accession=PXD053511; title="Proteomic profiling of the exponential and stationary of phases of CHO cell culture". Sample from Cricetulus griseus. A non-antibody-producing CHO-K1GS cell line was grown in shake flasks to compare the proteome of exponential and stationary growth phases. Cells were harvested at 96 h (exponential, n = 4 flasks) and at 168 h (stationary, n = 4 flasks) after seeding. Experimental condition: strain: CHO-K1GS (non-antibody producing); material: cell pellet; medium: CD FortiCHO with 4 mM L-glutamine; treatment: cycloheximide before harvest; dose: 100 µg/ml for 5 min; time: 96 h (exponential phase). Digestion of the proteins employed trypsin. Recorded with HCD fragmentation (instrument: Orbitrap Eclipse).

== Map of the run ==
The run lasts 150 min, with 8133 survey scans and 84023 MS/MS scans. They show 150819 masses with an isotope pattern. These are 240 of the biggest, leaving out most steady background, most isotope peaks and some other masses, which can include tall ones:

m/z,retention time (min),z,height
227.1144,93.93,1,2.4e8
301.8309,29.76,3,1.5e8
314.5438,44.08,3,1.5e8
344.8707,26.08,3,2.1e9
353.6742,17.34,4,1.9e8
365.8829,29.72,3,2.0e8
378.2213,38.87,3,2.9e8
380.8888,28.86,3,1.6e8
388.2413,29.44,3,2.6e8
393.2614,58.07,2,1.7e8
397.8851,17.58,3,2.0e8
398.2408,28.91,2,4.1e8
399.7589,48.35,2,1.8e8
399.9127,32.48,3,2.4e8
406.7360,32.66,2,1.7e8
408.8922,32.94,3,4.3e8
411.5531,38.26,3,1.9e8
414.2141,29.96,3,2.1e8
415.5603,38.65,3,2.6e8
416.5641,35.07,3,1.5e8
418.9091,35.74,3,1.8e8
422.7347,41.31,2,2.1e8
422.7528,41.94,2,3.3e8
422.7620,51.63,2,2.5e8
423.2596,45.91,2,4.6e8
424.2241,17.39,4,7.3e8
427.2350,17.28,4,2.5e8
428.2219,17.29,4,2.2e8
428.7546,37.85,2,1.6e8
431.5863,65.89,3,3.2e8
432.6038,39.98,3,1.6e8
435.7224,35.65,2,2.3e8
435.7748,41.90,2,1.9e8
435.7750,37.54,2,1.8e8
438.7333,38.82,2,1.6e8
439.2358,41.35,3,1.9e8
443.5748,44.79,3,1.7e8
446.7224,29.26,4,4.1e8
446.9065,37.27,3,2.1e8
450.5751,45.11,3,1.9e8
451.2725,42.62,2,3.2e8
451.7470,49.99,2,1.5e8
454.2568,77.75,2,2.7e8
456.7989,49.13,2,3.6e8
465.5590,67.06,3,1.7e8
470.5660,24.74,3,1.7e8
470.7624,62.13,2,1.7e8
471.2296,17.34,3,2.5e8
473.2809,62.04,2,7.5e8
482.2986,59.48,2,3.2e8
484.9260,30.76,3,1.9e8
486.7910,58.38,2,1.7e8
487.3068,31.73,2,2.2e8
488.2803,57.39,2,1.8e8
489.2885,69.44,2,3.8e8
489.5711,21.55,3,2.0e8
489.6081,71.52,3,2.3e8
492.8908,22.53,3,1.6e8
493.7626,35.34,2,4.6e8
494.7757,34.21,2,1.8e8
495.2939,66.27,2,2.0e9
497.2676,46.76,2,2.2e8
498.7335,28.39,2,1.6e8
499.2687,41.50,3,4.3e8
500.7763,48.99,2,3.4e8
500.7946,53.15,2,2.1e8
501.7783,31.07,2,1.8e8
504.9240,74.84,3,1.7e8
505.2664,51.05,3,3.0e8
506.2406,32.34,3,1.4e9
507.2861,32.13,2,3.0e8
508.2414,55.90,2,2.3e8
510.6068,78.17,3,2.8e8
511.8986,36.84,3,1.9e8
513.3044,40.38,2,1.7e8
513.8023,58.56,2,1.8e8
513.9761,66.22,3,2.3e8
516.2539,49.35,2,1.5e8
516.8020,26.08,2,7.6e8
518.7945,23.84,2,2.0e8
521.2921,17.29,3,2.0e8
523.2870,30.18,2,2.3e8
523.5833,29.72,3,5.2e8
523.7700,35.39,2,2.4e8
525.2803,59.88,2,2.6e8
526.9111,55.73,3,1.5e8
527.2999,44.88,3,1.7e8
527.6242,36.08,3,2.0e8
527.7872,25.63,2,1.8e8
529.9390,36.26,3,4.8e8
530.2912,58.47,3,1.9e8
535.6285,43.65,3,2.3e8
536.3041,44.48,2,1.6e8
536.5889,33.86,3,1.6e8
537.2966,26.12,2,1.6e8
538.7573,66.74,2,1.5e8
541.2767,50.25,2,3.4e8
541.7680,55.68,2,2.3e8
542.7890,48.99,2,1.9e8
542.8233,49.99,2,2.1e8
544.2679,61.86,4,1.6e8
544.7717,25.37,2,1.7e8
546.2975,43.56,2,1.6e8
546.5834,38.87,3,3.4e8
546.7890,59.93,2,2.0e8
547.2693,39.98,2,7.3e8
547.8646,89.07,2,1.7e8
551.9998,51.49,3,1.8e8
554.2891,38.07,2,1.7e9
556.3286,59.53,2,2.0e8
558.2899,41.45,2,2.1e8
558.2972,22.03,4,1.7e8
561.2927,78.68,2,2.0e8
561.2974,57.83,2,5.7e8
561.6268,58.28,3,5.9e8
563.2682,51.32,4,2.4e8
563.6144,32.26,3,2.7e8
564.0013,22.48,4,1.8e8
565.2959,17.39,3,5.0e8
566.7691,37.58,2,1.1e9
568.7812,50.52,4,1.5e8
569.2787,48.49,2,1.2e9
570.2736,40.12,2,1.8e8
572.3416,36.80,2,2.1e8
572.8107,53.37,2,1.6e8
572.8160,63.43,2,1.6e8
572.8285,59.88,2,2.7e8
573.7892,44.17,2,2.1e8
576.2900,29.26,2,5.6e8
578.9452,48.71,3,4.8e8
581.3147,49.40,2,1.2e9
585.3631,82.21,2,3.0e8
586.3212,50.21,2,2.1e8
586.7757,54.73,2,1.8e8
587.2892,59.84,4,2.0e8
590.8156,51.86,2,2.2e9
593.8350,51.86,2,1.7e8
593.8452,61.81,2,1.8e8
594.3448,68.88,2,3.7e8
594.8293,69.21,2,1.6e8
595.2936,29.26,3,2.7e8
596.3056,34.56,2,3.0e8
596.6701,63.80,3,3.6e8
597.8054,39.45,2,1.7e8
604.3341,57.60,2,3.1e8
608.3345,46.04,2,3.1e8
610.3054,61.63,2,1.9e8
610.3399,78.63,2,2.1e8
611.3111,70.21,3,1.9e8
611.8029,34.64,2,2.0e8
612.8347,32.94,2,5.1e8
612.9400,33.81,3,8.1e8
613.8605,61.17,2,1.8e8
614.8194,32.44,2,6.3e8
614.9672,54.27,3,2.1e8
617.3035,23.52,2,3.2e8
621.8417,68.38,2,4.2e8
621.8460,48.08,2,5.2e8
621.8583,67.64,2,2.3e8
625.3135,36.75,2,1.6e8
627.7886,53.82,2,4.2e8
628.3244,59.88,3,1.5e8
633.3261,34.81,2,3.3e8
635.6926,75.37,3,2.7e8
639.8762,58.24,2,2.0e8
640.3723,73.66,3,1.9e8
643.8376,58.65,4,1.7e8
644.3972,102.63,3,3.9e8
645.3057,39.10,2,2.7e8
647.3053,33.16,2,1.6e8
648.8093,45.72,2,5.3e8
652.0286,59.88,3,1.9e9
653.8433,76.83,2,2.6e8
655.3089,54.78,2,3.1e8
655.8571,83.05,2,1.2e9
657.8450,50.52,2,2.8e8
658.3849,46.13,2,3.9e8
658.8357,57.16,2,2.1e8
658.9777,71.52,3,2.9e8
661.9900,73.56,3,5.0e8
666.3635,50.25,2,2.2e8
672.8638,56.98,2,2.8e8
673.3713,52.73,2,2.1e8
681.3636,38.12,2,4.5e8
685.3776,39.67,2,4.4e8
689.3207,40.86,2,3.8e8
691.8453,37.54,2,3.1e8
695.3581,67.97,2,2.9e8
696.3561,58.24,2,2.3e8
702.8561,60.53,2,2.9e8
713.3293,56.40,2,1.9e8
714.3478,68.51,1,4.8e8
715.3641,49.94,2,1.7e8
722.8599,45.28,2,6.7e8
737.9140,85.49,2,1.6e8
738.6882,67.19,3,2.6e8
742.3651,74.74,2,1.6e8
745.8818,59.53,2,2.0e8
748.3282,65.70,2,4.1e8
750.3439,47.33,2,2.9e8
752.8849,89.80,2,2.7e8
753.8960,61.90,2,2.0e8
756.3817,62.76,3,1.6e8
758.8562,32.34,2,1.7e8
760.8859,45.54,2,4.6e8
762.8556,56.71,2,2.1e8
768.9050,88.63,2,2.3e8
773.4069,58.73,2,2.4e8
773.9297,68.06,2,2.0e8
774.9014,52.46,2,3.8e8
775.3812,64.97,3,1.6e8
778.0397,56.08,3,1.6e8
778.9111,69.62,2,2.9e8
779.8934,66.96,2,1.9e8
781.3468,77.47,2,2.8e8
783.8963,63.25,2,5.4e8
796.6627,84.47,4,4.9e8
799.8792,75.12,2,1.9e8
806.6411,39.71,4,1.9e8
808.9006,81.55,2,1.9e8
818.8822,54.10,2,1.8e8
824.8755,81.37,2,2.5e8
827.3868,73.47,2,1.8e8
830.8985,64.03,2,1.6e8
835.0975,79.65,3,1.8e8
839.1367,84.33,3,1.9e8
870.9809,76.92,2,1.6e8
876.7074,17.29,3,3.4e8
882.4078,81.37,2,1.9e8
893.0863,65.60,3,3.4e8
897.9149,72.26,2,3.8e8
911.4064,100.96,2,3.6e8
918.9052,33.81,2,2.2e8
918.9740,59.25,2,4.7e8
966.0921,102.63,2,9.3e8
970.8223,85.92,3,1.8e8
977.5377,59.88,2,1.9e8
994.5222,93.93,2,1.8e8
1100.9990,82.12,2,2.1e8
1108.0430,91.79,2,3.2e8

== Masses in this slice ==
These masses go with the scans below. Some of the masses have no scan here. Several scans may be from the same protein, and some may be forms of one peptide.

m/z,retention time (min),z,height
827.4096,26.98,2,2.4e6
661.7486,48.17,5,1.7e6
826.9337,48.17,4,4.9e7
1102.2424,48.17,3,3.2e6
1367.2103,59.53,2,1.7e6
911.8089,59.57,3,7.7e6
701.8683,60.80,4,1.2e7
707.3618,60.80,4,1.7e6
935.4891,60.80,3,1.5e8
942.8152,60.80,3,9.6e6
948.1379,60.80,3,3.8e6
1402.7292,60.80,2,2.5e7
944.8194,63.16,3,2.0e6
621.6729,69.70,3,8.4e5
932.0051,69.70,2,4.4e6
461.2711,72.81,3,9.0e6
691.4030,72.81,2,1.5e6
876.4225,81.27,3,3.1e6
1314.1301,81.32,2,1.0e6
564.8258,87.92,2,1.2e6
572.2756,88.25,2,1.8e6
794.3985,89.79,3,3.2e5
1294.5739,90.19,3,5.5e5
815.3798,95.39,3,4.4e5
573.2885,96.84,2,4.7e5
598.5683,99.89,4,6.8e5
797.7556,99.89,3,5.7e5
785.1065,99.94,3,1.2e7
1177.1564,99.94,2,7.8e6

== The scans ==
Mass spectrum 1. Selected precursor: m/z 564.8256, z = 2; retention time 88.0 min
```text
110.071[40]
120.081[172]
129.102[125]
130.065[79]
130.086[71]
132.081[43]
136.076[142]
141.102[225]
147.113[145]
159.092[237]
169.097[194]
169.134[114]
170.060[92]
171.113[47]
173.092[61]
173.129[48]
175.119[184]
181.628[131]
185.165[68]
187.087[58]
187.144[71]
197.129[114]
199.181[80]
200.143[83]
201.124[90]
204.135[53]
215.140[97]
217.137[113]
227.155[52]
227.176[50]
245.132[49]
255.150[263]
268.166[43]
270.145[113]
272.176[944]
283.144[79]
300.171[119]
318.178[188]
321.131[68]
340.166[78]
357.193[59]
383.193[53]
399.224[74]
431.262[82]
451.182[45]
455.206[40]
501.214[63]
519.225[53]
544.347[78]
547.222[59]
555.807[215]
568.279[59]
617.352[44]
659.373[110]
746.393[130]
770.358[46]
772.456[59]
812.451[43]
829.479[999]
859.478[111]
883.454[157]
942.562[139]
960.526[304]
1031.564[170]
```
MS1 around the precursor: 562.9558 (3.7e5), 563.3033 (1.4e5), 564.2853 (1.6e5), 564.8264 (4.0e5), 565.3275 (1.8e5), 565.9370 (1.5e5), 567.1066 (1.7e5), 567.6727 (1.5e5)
What each peak is:
y1-H2O: 129.102
y1-NH3: 130.086
y1: 147.113
Imm-W: 159.092
internal IG: 171.113
internal LI-CO: 199.181
y2: 204.135
internal LI: 227.176
a2: 272.176
b2: 300.171
y3: 318.178
b3: 357.193
internal IGLD: 399.224
y4: 431.262
y5: 544.347
y6: 659.373
y7: 772.456
y8-NH3: 812.451
y8: 829.479
y9: 942.562
Shortlist:
* WIGLDLINGK - near certain
Source protein: T-complex protein 1 subunit alpha (TCP1, P18279)

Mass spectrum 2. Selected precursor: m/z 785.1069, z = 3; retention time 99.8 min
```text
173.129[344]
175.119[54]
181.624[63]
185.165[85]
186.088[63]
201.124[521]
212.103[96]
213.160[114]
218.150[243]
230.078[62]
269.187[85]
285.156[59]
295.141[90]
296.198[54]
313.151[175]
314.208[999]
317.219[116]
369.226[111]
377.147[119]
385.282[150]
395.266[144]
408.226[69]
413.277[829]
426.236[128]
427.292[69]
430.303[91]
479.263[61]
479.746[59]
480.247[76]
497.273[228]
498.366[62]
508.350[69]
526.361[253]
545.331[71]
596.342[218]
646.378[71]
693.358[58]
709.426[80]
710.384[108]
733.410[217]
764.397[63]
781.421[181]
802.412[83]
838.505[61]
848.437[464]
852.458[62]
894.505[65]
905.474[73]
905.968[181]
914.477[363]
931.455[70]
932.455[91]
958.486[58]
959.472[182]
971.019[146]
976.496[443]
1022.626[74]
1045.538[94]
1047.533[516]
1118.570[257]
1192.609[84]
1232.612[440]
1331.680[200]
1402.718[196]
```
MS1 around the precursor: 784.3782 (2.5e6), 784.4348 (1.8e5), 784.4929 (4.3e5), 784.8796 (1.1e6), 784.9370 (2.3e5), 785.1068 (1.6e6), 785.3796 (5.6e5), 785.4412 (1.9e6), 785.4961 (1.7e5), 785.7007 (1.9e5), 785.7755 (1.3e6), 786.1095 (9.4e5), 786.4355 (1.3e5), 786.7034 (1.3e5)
What each peak is:
a2: 173.129
internal LV-CO: 185.165
internal NA: 186.088
b2: 201.124
internal PN: 212.103
internal LV: 213.160
y2: 218.150
internal AVN: 285.156
internal PNT-H2O: 295.141
b3-H2O: 296.198
internal PNT: 313.151
b3: 314.208
y3: 317.219
a4: 385.282
b4-H2O: 395.266
b4: 413.277
internal IPNT: 426.236
y4: 430.303
y9-H2O++: 479.746
internal PNTLA: 497.273
a5: 498.366
b5-H2O: 508.350
b5: 526.361
y5: 545.331
internal PNTLAV: 596.342
y6: 646.378
y7: 733.410
b8: 838.505
y8: 848.437
y18-H2O++: 905.474
y18-NH3++: 905.968
y18++: 914.477
y9-H2O: 958.486
y9-NH3: 959.472
y19++: 971.019
y9: 976.496
b10: 1022.626
y10: 1047.533
y11: 1118.570
y12: 1232.612
y13: 1331.680
y14: 1402.718
Shortlist:
* SLLVIPNTLAVNAAQDSTDLVAK - near certain
Source protein: T-complex protein 1 subunit alpha (TCP1, P18279)

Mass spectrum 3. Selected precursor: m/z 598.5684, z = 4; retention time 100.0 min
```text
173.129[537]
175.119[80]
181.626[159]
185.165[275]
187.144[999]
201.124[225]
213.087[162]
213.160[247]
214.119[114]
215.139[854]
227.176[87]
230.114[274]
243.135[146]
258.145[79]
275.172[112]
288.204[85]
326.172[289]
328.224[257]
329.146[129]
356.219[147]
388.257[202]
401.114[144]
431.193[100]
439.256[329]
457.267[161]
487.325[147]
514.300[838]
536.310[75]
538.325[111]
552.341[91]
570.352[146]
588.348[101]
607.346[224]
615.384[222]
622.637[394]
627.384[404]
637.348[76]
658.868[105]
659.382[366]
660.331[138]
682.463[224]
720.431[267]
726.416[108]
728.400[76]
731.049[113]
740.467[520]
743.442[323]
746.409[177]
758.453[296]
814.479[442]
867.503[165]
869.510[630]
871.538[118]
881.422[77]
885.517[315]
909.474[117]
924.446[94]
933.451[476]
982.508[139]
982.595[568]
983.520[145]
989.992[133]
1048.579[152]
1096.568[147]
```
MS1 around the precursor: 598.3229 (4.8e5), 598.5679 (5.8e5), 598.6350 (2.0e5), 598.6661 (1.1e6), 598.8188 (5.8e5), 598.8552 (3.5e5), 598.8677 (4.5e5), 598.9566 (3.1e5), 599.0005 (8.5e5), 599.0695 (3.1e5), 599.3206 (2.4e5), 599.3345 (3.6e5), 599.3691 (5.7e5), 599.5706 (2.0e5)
What each peak is: nothing assigned
Shortlist: no peptide assigned

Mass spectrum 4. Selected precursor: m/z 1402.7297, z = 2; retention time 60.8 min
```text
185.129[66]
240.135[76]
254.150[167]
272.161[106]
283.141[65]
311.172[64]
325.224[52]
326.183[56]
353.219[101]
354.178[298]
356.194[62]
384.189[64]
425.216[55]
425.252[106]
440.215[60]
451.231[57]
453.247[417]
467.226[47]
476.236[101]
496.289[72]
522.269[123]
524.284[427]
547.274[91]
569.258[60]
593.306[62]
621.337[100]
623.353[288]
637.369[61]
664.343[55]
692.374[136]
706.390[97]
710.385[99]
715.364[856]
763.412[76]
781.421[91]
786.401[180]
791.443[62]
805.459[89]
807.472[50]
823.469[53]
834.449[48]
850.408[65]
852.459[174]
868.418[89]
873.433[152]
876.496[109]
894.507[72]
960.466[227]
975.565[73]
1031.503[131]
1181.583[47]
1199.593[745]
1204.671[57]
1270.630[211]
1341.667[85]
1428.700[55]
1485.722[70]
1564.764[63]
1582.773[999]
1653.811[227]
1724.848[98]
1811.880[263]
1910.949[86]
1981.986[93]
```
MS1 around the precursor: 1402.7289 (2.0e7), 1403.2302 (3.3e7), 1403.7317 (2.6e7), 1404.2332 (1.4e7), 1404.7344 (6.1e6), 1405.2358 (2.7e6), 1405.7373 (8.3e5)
What each peak is:
b2: 185.129
internal AAP: 240.135
b3-H2O: 254.150
b3: 272.161
internal PAGG: 283.141
internal AAPA: 311.172
b4-H2O: 353.219
internal PAGGA: 354.178
internal PGSAA: 384.189
internal PAAAE: 440.215
internal PAGGAV: 453.247
y4: 476.236
y5: 547.274
internal PAAAEE: 569.258
b9-H2O: 706.390
y7: 715.364
y8: 786.401
b10-H2O: 805.459
b10: 823.469
y9: 873.433
b11-H2O: 876.496
b11: 894.507
y10: 960.466
b12-H2O: 975.565
y11: 1031.503
y13-H2O: 1181.583
y13: 1199.593
b15-H2O: 1204.671
y14: 1270.630
y15: 1341.667
y16: 1428.700
y17: 1485.722
y18-H2O: 1564.764
y18: 1582.773
y19: 1653.811
y20: 1724.848
y21: 1811.880
y22: 1910.949
y23: 1981.986
Shortlist:
* LASVPAGGAVAVSAAPGSAAPAASSAPAAAEEK - near certain
Source protein: Large ribosomal subunit protein P2 (Rplp2, G3I3H2)

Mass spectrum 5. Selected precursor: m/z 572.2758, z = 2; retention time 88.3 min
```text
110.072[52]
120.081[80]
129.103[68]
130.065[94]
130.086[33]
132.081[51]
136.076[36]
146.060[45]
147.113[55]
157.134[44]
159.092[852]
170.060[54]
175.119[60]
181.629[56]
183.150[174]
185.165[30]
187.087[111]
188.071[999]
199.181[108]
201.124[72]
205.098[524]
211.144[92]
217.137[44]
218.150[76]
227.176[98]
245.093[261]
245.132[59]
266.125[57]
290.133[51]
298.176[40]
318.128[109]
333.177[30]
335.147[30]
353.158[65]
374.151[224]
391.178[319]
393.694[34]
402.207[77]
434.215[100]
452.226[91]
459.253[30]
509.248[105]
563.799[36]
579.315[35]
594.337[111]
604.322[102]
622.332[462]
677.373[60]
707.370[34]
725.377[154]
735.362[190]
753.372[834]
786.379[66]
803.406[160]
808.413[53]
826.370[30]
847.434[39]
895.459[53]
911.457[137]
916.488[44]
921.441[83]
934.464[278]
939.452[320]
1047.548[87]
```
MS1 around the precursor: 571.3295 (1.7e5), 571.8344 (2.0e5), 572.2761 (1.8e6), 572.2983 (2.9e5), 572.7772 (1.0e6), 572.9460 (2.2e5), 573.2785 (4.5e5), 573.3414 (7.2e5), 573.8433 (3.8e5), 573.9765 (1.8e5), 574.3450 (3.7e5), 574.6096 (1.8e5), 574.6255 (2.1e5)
What each peak is: nothing assigned
Shortlist: unidentified

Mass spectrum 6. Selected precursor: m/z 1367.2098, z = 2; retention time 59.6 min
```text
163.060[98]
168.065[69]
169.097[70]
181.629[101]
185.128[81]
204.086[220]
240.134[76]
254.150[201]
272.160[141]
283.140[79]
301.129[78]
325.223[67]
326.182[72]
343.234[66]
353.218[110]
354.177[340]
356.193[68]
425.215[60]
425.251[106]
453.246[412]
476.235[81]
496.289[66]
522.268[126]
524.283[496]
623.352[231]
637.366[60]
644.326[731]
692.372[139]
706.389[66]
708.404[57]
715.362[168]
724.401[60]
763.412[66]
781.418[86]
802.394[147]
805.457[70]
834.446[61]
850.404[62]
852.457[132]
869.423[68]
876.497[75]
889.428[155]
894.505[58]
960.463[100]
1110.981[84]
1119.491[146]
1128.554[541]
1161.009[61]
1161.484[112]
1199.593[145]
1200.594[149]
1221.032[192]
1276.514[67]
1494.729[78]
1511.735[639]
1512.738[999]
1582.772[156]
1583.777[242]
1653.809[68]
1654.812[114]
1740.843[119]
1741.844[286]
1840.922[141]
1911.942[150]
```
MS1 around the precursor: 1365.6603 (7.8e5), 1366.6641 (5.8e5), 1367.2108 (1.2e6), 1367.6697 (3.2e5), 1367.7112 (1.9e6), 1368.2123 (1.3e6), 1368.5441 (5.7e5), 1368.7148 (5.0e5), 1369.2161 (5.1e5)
What each peak is:
b2: 185.128
internal AAP: 240.134
b3-H2O: 254.150
b3: 272.160
internal PAGG: 283.140
b4-H2O: 353.218
internal PAGGA: 354.177
internal PAGGAV: 453.246
y4: 476.235
y6: 644.326
b9-H2O: 706.389
y7: 715.362
b9: 724.401
y8: 802.394
b10-H2O: 805.457
b11-H2O: 876.497
y9: 889.428
b11: 894.505
y10: 960.463
y12: 1128.554
y13: 1199.593
y13 iso1: 1200.594
y17: 1511.735
y17 iso1: 1512.738
y18: 1582.772
y18 iso1: 1583.777
y19: 1653.809
y19 iso1: 1654.812
y20: 1740.843
Shortlist:
* LASVPAGGAVAVSAAPGSAAPAASSAPAAEEK - near certain
Source protein: a variant or close relative of Large ribosomal subunit protein P2 (Rplp2, G3I3H2)

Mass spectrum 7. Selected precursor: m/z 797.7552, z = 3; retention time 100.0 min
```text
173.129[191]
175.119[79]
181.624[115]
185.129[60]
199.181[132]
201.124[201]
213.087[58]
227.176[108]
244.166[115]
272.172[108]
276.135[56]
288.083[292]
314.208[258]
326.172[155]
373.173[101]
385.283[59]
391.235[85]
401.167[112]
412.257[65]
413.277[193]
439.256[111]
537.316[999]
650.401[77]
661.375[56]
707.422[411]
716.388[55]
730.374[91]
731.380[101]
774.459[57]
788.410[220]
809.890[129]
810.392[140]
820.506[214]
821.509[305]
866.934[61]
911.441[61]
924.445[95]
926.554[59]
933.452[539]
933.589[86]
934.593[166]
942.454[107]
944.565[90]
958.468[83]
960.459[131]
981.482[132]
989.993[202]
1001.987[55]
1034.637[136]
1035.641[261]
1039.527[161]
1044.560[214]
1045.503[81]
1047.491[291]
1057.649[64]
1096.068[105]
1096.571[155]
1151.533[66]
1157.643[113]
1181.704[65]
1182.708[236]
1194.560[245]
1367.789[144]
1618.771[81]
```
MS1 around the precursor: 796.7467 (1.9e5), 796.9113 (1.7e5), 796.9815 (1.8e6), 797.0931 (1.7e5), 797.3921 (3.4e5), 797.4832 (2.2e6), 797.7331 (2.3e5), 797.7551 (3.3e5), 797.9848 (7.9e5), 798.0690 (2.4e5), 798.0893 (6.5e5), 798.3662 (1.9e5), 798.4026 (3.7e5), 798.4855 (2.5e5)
What each peak is:
a2: 173.129
b2: 201.124
b3: 314.208
a4: 385.283
b4: 413.277
y7-NH3: 716.388
y18-H2O++: 924.445
y18++: 933.452
y19-NH3++: 981.482
y19++: 989.993
y20++: 1039.527
y21++: 1096.068
y21++ iso1: 1096.571
Shortlist:
* SLLVIPNTLAVNAAQDSTDLVAK + a calcium ion in place of two protons (+37.947 Da) (site open) - toss-up
Source protein: T-complex protein 1 subunit alpha (TCP1, P18279), if the peptide is right

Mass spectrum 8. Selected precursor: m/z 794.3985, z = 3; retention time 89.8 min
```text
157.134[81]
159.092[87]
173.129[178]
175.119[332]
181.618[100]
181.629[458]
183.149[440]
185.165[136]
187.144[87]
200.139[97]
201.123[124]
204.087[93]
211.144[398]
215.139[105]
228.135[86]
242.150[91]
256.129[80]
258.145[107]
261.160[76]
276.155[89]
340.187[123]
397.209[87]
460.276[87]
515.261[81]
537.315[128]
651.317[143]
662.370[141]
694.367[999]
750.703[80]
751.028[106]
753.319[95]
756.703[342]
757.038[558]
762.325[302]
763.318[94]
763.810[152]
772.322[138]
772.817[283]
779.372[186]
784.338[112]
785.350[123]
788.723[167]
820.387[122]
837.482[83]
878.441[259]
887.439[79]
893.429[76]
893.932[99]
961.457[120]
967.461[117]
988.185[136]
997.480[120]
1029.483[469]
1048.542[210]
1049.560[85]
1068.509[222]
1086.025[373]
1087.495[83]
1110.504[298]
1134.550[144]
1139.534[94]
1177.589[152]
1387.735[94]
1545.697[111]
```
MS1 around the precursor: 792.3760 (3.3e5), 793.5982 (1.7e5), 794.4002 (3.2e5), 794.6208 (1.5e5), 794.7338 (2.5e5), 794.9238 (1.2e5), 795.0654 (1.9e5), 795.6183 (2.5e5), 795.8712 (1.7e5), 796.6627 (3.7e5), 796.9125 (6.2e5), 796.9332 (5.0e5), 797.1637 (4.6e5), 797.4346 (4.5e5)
What each peak is: nothing assigned
Shortlist: unknown

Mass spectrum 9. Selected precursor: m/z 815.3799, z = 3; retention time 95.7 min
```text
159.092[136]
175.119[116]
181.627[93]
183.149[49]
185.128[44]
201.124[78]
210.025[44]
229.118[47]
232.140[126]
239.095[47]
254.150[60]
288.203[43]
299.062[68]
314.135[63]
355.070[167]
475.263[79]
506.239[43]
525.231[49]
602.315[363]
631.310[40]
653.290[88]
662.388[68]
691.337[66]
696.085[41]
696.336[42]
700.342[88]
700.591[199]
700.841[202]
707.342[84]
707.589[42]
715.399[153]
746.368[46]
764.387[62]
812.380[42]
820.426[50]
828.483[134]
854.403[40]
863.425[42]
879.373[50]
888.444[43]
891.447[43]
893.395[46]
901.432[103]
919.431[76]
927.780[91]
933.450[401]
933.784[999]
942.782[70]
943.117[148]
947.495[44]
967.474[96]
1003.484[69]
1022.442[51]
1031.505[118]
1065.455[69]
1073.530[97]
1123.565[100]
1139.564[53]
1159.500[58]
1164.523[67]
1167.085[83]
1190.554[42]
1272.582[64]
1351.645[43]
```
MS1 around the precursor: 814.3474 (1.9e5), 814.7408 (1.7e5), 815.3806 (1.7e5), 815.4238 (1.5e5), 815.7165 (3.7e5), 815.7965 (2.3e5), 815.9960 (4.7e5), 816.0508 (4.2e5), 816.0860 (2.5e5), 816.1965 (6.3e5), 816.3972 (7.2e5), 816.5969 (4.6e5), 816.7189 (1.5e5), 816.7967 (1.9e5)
What each peak is: nothing assigned
Shortlist: unknown

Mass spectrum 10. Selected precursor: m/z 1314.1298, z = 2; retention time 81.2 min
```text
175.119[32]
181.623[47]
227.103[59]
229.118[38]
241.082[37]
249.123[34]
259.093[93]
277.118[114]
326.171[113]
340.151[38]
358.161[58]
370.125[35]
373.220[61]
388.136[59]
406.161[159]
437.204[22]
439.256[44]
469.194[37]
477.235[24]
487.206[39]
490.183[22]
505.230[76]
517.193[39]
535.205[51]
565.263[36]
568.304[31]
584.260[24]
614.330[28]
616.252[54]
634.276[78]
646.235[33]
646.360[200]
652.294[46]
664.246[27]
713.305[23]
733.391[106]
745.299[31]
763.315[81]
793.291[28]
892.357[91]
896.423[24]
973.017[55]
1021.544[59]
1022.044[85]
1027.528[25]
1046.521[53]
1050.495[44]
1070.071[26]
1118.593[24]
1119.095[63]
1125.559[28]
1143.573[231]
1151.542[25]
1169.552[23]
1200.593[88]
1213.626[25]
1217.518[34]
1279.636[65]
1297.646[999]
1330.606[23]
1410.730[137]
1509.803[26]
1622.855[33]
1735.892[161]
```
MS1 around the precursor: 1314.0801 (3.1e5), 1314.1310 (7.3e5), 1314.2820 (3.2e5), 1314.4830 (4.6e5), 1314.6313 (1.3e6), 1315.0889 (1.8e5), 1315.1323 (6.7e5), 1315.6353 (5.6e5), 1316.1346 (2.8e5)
What each peak is:
internal EP: 227.103
internal EV: 229.118
internal EE-H2O: 241.082
a2: 249.123
internal EE: 259.093
b2: 277.118
internal PEV: 326.171
internal EEV-H2O: 340.151
internal EEV: 358.161
internal EEE-H2O: 370.125
internal EEE: 388.136
b3: 406.161
internal PEVI: 439.256
a4: 477.235
internal EEVE: 487.206
b4: 505.230
internal PGPPSE: 565.263
b5: 634.276
y6: 646.360
y7: 733.391
b6-H2O: 745.299
b6: 763.315
b7: 892.357
y10: 1046.521
y11-H2O: 1125.559
y11: 1143.573
y12: 1200.593
b10: 1217.518
y13-H2O: 1279.636
y13: 1297.646
b11: 1330.606
y14: 1410.730
y15: 1509.803
y17: 1735.892
Shortlist:
* FEEVEEEPEVIPGPPSESPGMLTK - near certain
Source protein: U4/U6 small nuclear ribonucleoprotein Prp3 (Prpf3, G3H2W0)

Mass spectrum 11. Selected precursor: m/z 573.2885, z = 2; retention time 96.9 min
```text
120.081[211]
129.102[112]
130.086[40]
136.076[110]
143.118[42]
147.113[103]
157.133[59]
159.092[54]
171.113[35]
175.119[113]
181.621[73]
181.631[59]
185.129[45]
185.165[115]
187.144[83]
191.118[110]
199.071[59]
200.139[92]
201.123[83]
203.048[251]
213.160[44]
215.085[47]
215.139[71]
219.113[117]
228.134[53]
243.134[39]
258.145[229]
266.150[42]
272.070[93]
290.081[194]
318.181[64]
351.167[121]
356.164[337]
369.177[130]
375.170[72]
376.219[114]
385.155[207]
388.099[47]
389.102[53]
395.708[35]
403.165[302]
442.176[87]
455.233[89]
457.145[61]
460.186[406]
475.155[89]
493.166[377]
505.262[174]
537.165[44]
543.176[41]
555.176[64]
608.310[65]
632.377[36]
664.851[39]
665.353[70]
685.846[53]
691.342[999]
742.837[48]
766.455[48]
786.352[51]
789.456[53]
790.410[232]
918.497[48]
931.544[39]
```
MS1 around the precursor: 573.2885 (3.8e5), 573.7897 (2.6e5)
What each peak is:
y1-H2O: 129.102
y1-NH3: 130.086
y1: 147.113
Imm-W: 159.092
y2-H2O: 200.139
y2-NH3: 201.123
a2: 215.085
b3: 356.164
y4: 376.219
y7++: 395.708
b4: 455.233
y5: 505.262
y6: 691.342
y7: 790.410
Shortlist:
* C[Pyro-carbamidomethyl]VLVWEGTAK - likely
Source protein: U4/U6 small nuclear ribonucleoprotein Prp3 (Prpf3, G3H2W0), if the peptide is right

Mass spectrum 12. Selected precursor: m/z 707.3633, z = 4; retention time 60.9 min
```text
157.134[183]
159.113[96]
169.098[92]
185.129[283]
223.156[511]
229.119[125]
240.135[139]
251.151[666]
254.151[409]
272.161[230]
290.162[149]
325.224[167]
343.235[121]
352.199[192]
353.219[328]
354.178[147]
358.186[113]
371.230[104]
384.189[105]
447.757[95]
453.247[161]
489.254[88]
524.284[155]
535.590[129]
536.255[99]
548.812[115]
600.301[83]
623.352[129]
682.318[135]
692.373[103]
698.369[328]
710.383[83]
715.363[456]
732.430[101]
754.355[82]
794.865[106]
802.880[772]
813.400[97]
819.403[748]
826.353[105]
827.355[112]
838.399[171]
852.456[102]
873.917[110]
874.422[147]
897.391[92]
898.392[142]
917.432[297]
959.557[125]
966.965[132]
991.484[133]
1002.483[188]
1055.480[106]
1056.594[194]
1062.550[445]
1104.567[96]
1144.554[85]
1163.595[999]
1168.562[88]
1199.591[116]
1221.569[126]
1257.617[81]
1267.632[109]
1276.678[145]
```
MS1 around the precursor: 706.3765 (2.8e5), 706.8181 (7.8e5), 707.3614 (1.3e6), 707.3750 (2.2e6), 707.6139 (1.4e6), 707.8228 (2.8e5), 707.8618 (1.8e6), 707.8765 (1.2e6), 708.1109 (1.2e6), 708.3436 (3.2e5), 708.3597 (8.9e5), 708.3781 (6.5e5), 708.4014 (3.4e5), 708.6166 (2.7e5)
What each peak is: nothing assigned
Shortlist: no peptide assigned

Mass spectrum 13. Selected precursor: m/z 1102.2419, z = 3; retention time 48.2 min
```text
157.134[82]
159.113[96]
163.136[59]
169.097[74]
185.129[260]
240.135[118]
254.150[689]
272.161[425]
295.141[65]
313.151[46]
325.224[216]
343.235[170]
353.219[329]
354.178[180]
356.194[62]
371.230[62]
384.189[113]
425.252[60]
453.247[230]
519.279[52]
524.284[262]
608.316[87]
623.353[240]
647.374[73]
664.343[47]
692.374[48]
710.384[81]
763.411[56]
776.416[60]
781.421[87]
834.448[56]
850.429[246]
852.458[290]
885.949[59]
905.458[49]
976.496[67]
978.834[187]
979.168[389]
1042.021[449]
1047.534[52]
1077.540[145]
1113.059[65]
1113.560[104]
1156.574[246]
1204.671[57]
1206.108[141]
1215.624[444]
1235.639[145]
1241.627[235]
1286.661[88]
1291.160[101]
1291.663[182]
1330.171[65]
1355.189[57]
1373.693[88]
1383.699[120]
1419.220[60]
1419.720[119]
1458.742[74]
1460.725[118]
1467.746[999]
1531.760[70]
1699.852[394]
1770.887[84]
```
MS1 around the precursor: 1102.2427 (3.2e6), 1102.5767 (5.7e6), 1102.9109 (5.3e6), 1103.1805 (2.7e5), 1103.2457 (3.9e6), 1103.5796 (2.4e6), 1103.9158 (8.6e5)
Against scan 4, this peptide measures about 500.26 Da heavier. The peaks in common include that scan's b2 and b3. Moved by the same mass: scan 4's y4 to 976.496 (y8 here), y5 to 1047.534 (y9 here), y7 to 1215.624 (y11 here), y8 to 1286.661 (y12 here), y9 to 1373.693 (y13 here).
What each peak is:
a2: 157.134
internal PA: 169.097
b2: 185.129
internal AAP: 240.135
b3-H2O: 254.150
b3: 272.161
internal APGS: 313.151
a4: 343.235
b4-H2O: 353.219
internal PAGGA: 354.178
b4: 371.230
internal PGSAA: 384.189
internal PAGGAV: 453.247
y4: 519.279
y11++: 608.316
y5: 647.374
y6: 776.416
y17++: 850.429
y18++: 885.949
y7: 905.458
y8: 976.496
y22++: 1042.021
y9: 1047.534
y23++: 1077.540
y24++: 1113.059
y24++ iso1: 1113.560
y25++: 1156.574
b15-H2O: 1204.671
y26++: 1206.108
y11: 1215.624
y27++: 1241.627
y12: 1286.661
y28++: 1291.160
y28++ iso1: 1291.663
y30++: 1355.189
y13: 1373.693
y31++: 1383.699
y32++: 1419.220
y32++ iso1: 1419.720
y33-H2O++: 1458.742
y14: 1460.725
y33++: 1467.746
y15: 1531.760
y17: 1699.852
y18: 1770.887
Shortlist:
* LASVPAGGAVAVSAAPGSAAPAASSAPAAAEEKKDEK - near certain
Source protein: Large ribosomal subunit protein P2 (Rplp2, G3I3H2)

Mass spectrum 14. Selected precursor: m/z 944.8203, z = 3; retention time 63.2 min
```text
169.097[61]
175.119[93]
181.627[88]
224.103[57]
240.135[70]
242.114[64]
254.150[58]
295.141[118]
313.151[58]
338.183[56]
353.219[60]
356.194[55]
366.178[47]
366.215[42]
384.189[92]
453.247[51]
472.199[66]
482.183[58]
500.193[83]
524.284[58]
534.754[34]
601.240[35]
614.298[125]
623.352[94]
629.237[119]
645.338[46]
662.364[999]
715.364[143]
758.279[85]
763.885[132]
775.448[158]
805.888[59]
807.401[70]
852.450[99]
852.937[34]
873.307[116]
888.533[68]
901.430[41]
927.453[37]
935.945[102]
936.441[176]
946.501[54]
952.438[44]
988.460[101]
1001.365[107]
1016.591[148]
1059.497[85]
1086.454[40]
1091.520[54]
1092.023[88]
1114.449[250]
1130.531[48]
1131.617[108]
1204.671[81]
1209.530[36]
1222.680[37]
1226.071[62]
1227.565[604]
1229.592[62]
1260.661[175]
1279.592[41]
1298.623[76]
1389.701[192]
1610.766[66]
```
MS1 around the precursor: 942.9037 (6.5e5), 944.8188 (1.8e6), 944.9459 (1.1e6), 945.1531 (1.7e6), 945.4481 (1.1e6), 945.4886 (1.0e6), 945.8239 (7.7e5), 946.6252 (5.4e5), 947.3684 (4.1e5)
What each peak is:
internal PGS-H2O: 224.103
internal AAP: 240.135
internal PGS: 242.114
b3-H2O: 254.150
internal APGS: 313.151
b4-H2O: 353.219
internal PGSAA: 384.189
internal PAGGAV: 453.247
y13++: 614.298
y7: 715.364
y18++: 805.888
y9: 901.430
y10: 988.460
y11: 1059.497
y12: 1130.531
b15-H2O: 1204.671
b15: 1222.680
y14: 1298.623
y18: 1610.766
Shortlist:
* LASVPAGGAVAVSAAPGSAAPAASS[Formyl]APAAAEEK - long shot
Source protein: Large ribosomal subunit protein P2 (Rplp2, G3I3H2), if the peptide is right

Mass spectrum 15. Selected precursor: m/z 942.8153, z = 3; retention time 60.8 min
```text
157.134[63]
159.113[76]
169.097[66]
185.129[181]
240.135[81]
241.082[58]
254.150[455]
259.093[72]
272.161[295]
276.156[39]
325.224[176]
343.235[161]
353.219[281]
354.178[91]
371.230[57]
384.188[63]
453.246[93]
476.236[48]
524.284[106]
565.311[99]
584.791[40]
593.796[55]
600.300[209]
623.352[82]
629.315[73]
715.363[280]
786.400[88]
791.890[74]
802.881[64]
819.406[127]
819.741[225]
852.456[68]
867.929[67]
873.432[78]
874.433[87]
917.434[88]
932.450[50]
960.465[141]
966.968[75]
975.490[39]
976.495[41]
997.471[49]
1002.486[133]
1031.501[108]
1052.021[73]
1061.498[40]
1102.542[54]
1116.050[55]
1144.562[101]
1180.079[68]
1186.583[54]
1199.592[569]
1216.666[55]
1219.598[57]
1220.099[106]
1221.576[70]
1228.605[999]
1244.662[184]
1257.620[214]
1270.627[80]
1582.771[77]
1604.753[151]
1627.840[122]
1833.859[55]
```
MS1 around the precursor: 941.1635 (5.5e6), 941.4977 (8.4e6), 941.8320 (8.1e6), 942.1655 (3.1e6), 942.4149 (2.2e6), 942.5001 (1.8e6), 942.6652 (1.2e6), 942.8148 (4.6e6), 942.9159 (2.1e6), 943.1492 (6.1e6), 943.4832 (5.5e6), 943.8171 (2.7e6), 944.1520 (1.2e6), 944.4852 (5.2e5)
What each peak is: nothing assigned
Shortlist: none found

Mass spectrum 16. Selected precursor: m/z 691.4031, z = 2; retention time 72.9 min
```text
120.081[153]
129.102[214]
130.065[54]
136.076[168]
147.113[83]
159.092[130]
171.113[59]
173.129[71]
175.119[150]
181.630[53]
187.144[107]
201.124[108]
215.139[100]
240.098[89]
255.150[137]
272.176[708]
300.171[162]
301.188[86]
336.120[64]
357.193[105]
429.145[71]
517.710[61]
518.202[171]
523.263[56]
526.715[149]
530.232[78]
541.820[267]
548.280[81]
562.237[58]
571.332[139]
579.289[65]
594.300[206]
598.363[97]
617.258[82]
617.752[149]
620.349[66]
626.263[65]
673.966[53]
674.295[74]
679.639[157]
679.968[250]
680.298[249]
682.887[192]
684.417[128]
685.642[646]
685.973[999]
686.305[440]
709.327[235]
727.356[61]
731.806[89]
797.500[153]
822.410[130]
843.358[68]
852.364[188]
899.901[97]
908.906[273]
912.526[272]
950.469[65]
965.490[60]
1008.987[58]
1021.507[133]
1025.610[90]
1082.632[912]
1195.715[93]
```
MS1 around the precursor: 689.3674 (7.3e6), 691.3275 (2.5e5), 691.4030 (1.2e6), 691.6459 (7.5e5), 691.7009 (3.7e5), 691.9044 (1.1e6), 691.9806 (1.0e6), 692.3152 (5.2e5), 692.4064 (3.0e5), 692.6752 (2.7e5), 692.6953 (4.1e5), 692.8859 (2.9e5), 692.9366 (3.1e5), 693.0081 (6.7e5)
Relative to scan 1, this peptide measures about 253.15 Da heavier. Shared peaks include that scan's b2 and b3. Moved by the same mass: scan 1's y3 to 571.332 (y5 here), y4 to 684.417 (y6 here), y5 to 797.500 (y7 here), y6 to 912.526 (y8 here), y7 to 1025.610 (y9 here).
What each peak is:
Imm-W: 159.092
y1: 175.119
y2: 272.176
b2: 300.171
b3: 357.193
y10++: 541.820
y5: 571.332
y11++: 598.363
p-NH3++: 682.887
y6: 684.417
y7: 797.500
y8: 912.526
y9: 1025.610
y10: 1082.632
y11: 1195.715
Shortlist:
* WIGLDLINGKPR - near certain
Source protein: T-complex protein 1 subunit alpha (TCP1, P18279)

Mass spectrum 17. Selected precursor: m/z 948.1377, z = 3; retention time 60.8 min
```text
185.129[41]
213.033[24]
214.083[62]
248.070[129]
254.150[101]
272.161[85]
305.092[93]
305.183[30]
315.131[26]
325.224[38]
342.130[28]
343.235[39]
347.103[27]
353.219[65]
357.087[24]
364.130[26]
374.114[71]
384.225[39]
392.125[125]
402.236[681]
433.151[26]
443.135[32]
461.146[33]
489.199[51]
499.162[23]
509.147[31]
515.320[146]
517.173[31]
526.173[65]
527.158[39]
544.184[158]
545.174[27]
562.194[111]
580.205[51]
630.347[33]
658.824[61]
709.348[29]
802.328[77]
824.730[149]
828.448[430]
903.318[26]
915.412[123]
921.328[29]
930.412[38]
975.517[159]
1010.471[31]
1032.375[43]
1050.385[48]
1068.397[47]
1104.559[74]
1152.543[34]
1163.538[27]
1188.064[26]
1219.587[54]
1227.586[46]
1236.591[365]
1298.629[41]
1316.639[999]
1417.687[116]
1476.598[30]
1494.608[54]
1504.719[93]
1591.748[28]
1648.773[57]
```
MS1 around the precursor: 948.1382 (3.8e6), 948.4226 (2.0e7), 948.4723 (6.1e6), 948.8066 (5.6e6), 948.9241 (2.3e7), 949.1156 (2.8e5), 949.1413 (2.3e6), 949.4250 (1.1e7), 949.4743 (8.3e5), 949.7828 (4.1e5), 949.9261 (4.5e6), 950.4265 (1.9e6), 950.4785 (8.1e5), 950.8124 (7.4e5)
What each peak is:
b2: 185.129
b3-H2O: 254.150
b3: 272.161
b4-H2O: 353.219
y23++: 1010.471
y27++: 1152.543
y28++: 1188.064
y29-H2O++: 1227.586
y29++: 1236.591
Shortlist:
* LASVPAGGAVAVSAAPGSAAPAASSAPAAAEEK plus a calcium ion in place of two protons (+37.947 Da), site not determined - long shot
Source protein: Large ribosomal subunit protein P2 (Rplp2, G3I3H2), if the peptide is right

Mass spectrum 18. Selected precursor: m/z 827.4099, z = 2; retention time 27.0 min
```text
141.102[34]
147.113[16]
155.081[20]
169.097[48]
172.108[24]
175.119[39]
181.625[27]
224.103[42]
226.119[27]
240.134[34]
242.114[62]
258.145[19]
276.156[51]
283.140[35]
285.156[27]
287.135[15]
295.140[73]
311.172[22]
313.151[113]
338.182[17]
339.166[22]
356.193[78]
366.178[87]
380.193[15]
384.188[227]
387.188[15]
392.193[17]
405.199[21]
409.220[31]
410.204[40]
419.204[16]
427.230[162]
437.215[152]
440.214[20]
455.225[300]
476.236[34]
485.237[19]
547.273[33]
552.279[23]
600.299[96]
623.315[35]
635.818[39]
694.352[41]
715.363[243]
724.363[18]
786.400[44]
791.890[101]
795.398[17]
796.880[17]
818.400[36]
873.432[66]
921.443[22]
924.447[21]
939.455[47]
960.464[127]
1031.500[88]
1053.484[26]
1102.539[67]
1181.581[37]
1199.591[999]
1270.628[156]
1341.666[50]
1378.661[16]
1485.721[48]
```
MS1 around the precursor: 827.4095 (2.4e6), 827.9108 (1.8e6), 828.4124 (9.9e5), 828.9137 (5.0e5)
Against scan 4, the neutral mass is about 1150.64 Da lighter. Recurring here: that scan's y8, y9, y10, y11, y13, y14, y15 and y17.
What each peak is:
a2: 141.102
y1: 147.113
internal PG: 155.081
b2: 169.097
internal PGS-H2O: 224.103
b3: 226.119
internal AAP: 240.134
internal PGS: 242.114
y2-H2O: 258.145
y2: 276.156
a4: 285.156
internal GSAA: 287.135
b4-H2O: 295.140
internal AAPA: 311.172
b4: 313.151
a5: 356.193
b5-H2O: 366.178
b5: 384.188
y3-H2O: 387.188
y3: 405.199
a6: 427.230
internal PAAAE: 440.214
b6: 455.225
y4: 476.236
internal PAASSA: 485.237
y5: 547.273
b7: 552.279
y13++: 600.299
b8: 623.315
y14++: 635.818
b9: 694.352
y7: 715.363
y8: 786.400
y18++: 791.890
p-H2O++: 818.400
y9: 873.432
b12-H2O: 921.443
b12: 939.455
y10: 960.464
y11: 1031.500
y12: 1102.539
y13-H2O: 1181.581
y13: 1199.591
y14: 1270.628
y15: 1341.666
b17: 1378.661
y17: 1485.721
Shortlist:
* APGSAAPAASSAPAAAEEK - near certain
Source protein: Large ribosomal subunit protein P2 (Rplp2, G3I3H2)

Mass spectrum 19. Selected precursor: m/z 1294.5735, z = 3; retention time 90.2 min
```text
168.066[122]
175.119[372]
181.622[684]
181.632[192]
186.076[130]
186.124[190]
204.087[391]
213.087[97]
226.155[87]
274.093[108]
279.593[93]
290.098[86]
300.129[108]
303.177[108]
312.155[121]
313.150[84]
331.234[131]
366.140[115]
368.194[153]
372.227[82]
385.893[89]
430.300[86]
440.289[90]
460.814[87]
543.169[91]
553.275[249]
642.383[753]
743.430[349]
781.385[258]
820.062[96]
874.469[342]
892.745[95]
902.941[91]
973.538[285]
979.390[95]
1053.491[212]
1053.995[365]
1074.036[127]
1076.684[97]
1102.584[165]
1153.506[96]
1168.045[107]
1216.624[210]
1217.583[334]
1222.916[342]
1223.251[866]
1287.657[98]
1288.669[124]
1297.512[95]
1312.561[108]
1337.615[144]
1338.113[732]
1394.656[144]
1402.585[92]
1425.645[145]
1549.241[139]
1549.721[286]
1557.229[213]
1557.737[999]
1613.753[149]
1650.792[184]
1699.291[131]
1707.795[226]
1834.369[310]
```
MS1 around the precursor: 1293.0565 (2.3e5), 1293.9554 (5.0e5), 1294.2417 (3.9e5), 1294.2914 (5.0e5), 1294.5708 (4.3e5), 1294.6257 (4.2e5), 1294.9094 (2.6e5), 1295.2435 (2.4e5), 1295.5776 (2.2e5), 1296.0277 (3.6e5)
What each peak is: nothing assigned
Shortlist: no confident match

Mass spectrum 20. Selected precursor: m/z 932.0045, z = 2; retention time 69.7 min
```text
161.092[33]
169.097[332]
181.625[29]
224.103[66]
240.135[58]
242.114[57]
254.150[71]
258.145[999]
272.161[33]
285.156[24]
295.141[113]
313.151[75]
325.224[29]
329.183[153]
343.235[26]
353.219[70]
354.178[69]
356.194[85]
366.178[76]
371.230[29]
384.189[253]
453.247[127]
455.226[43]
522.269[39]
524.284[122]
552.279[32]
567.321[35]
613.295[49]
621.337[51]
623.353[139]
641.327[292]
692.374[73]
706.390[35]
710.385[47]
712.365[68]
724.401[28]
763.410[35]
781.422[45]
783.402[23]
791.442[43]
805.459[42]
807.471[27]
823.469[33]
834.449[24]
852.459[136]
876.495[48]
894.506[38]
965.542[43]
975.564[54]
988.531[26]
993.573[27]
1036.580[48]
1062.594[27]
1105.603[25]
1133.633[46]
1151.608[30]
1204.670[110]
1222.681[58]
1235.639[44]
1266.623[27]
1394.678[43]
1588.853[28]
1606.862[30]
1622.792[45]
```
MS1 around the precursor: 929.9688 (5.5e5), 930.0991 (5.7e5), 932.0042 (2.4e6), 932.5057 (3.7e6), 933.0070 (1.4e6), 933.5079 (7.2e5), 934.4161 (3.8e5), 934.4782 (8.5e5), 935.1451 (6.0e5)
Relative to scan 6, the neutral mass is about 870.41 Da lighter. The peaks in common include that scan's b3, b9 and b11. Moved by the same mass: that scan's y12 to 258.145 (y3 here), y13 to 329.183 (y4 here), y17 to 641.327 (y8 here), y18 to 712.365 (y9 here), y19 to 783.402 (y10 here).
What each peak is:
y2: 161.092
internal PA: 169.097
internal PGS-H2O: 224.103
y3-H2O: 240.135
internal PGS: 242.114
b3-H2O: 254.150
y3: 258.145
b3: 272.161
internal GGAV: 285.156
internal APGS: 313.151
y4: 329.183
a4: 343.235
b4-H2O: 353.219
internal PAGGA: 354.178
b4: 371.230
internal PGSAA: 384.189
internal PAGGAV: 453.247
y8: 641.327
b9-H2O: 706.390
y9: 712.365
b9: 724.401
y10: 783.402
b10-H2O: 805.459
b10: 823.469
b11-H2O: 876.495
b11: 894.506
b12-H2O: 975.564
b12: 993.573
b13-H2O: 1062.594
b14-H2O: 1133.633
b15-H2O: 1204.670
b15: 1222.681
Shortlist:
* LASVPAGGAVAVSAAPGSAAPAA - near certain
Source protein: Large ribosomal subunit protein P2 (Rplp2, G3I3H2)

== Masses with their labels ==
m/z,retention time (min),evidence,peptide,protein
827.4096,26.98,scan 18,APGSAAPAASSAPAAAEEK,Rplp2
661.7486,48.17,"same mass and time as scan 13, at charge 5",LASVPAGGAVAVSAAPGSAAPAASSAPAAAEEKKDEK,Rplp2
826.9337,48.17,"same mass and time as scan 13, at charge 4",LASVPAGGAVAVSAAPGSAAPAASSAPAAAEEKKDEK,Rplp2
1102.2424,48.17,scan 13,LASVPAGGAVAVSAAPGSAAPAASSAPAAAEEKKDEK,Rplp2
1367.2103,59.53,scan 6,LASVPAGGAVAVSAAPGSAAPAASSAPAAEEK,a variant or close relative of Rplp2
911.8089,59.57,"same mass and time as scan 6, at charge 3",LASVPAGGAVAVSAAPGSAAPAASSAPAAEEK,a variant or close relative of Rplp2
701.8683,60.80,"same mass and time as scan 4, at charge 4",LASVPAGGAVAVSAAPGSAAPAASSAPAAAEEK,Rplp2
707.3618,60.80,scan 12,no label,-
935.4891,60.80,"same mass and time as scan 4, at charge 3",LASVPAGGAVAVSAAPGSAAPAASSAPAAAEEK,Rplp2
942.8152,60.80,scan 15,no label,-
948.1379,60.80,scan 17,LASVPAGGAVAVSAAPGSAAPAASSAPAAAEEK with a calcium ion in place of two protons (+37.947 Da) (unlocalised) (only a guess),"Rplp2, if the peptide is right"
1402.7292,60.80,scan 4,LASVPAGGAVAVSAAPGSAAPAASSAPAAAEEK,Rplp2
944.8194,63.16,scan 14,LASVPAGGAVAVSAAPGSAAPAASS[Formyl]APAAAEEK (only a guess),"Rplp2, if the peptide is right"
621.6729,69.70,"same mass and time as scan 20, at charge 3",LASVPAGGAVAVSAAPGSAAPAA,Rplp2
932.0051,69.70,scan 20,LASVPAGGAVAVSAAPGSAAPAA,Rplp2
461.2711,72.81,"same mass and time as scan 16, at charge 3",WIGLDLINGKPR,TCP1
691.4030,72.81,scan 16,WIGLDLINGKPR,TCP1
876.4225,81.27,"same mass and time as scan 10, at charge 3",FEEVEEEPEVIPGPPSESPGMLTK,Prpf3
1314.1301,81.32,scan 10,FEEVEEEPEVIPGPPSESPGMLTK,Prpf3
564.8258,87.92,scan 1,WIGLDLINGK,TCP1
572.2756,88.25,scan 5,no label,-
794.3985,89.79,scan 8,no label,-
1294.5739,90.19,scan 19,no label,-
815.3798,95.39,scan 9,no label,-
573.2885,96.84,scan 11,C[Pyro-carbamidomethyl]VLVWEGTAK (uncertain),"Prpf3, if the peptide is right"
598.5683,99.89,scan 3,no label,-
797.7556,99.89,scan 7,SLLVIPNTLAVNAAQDSTDLVAK with a calcium ion in place of two protons (+37.947 Da); the site is not settled (only a guess),"TCP1, if the peptide is right"
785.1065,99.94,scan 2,SLLVIPNTLAVNAAQDSTDLVAK,TCP1
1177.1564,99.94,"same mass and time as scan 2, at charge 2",SLLVIPNTLAVNAAQDSTDLVAK,TCP1

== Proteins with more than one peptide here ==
- Scans 1, 2 and 16: 3 peptides of T-complex protein 1 subunit alpha (TCP1, P18279). These scans cover residues 444-466 and 485-496 of its 556 residues. Scan 7 may belong here too.
- Scans 4, 6, 13, 18 and 20: 5 peptides of Large ribosomal subunit protein P2 (Rplp2, G3I3H2) or of its close relatives. Scans 14 and 17 may belong here too.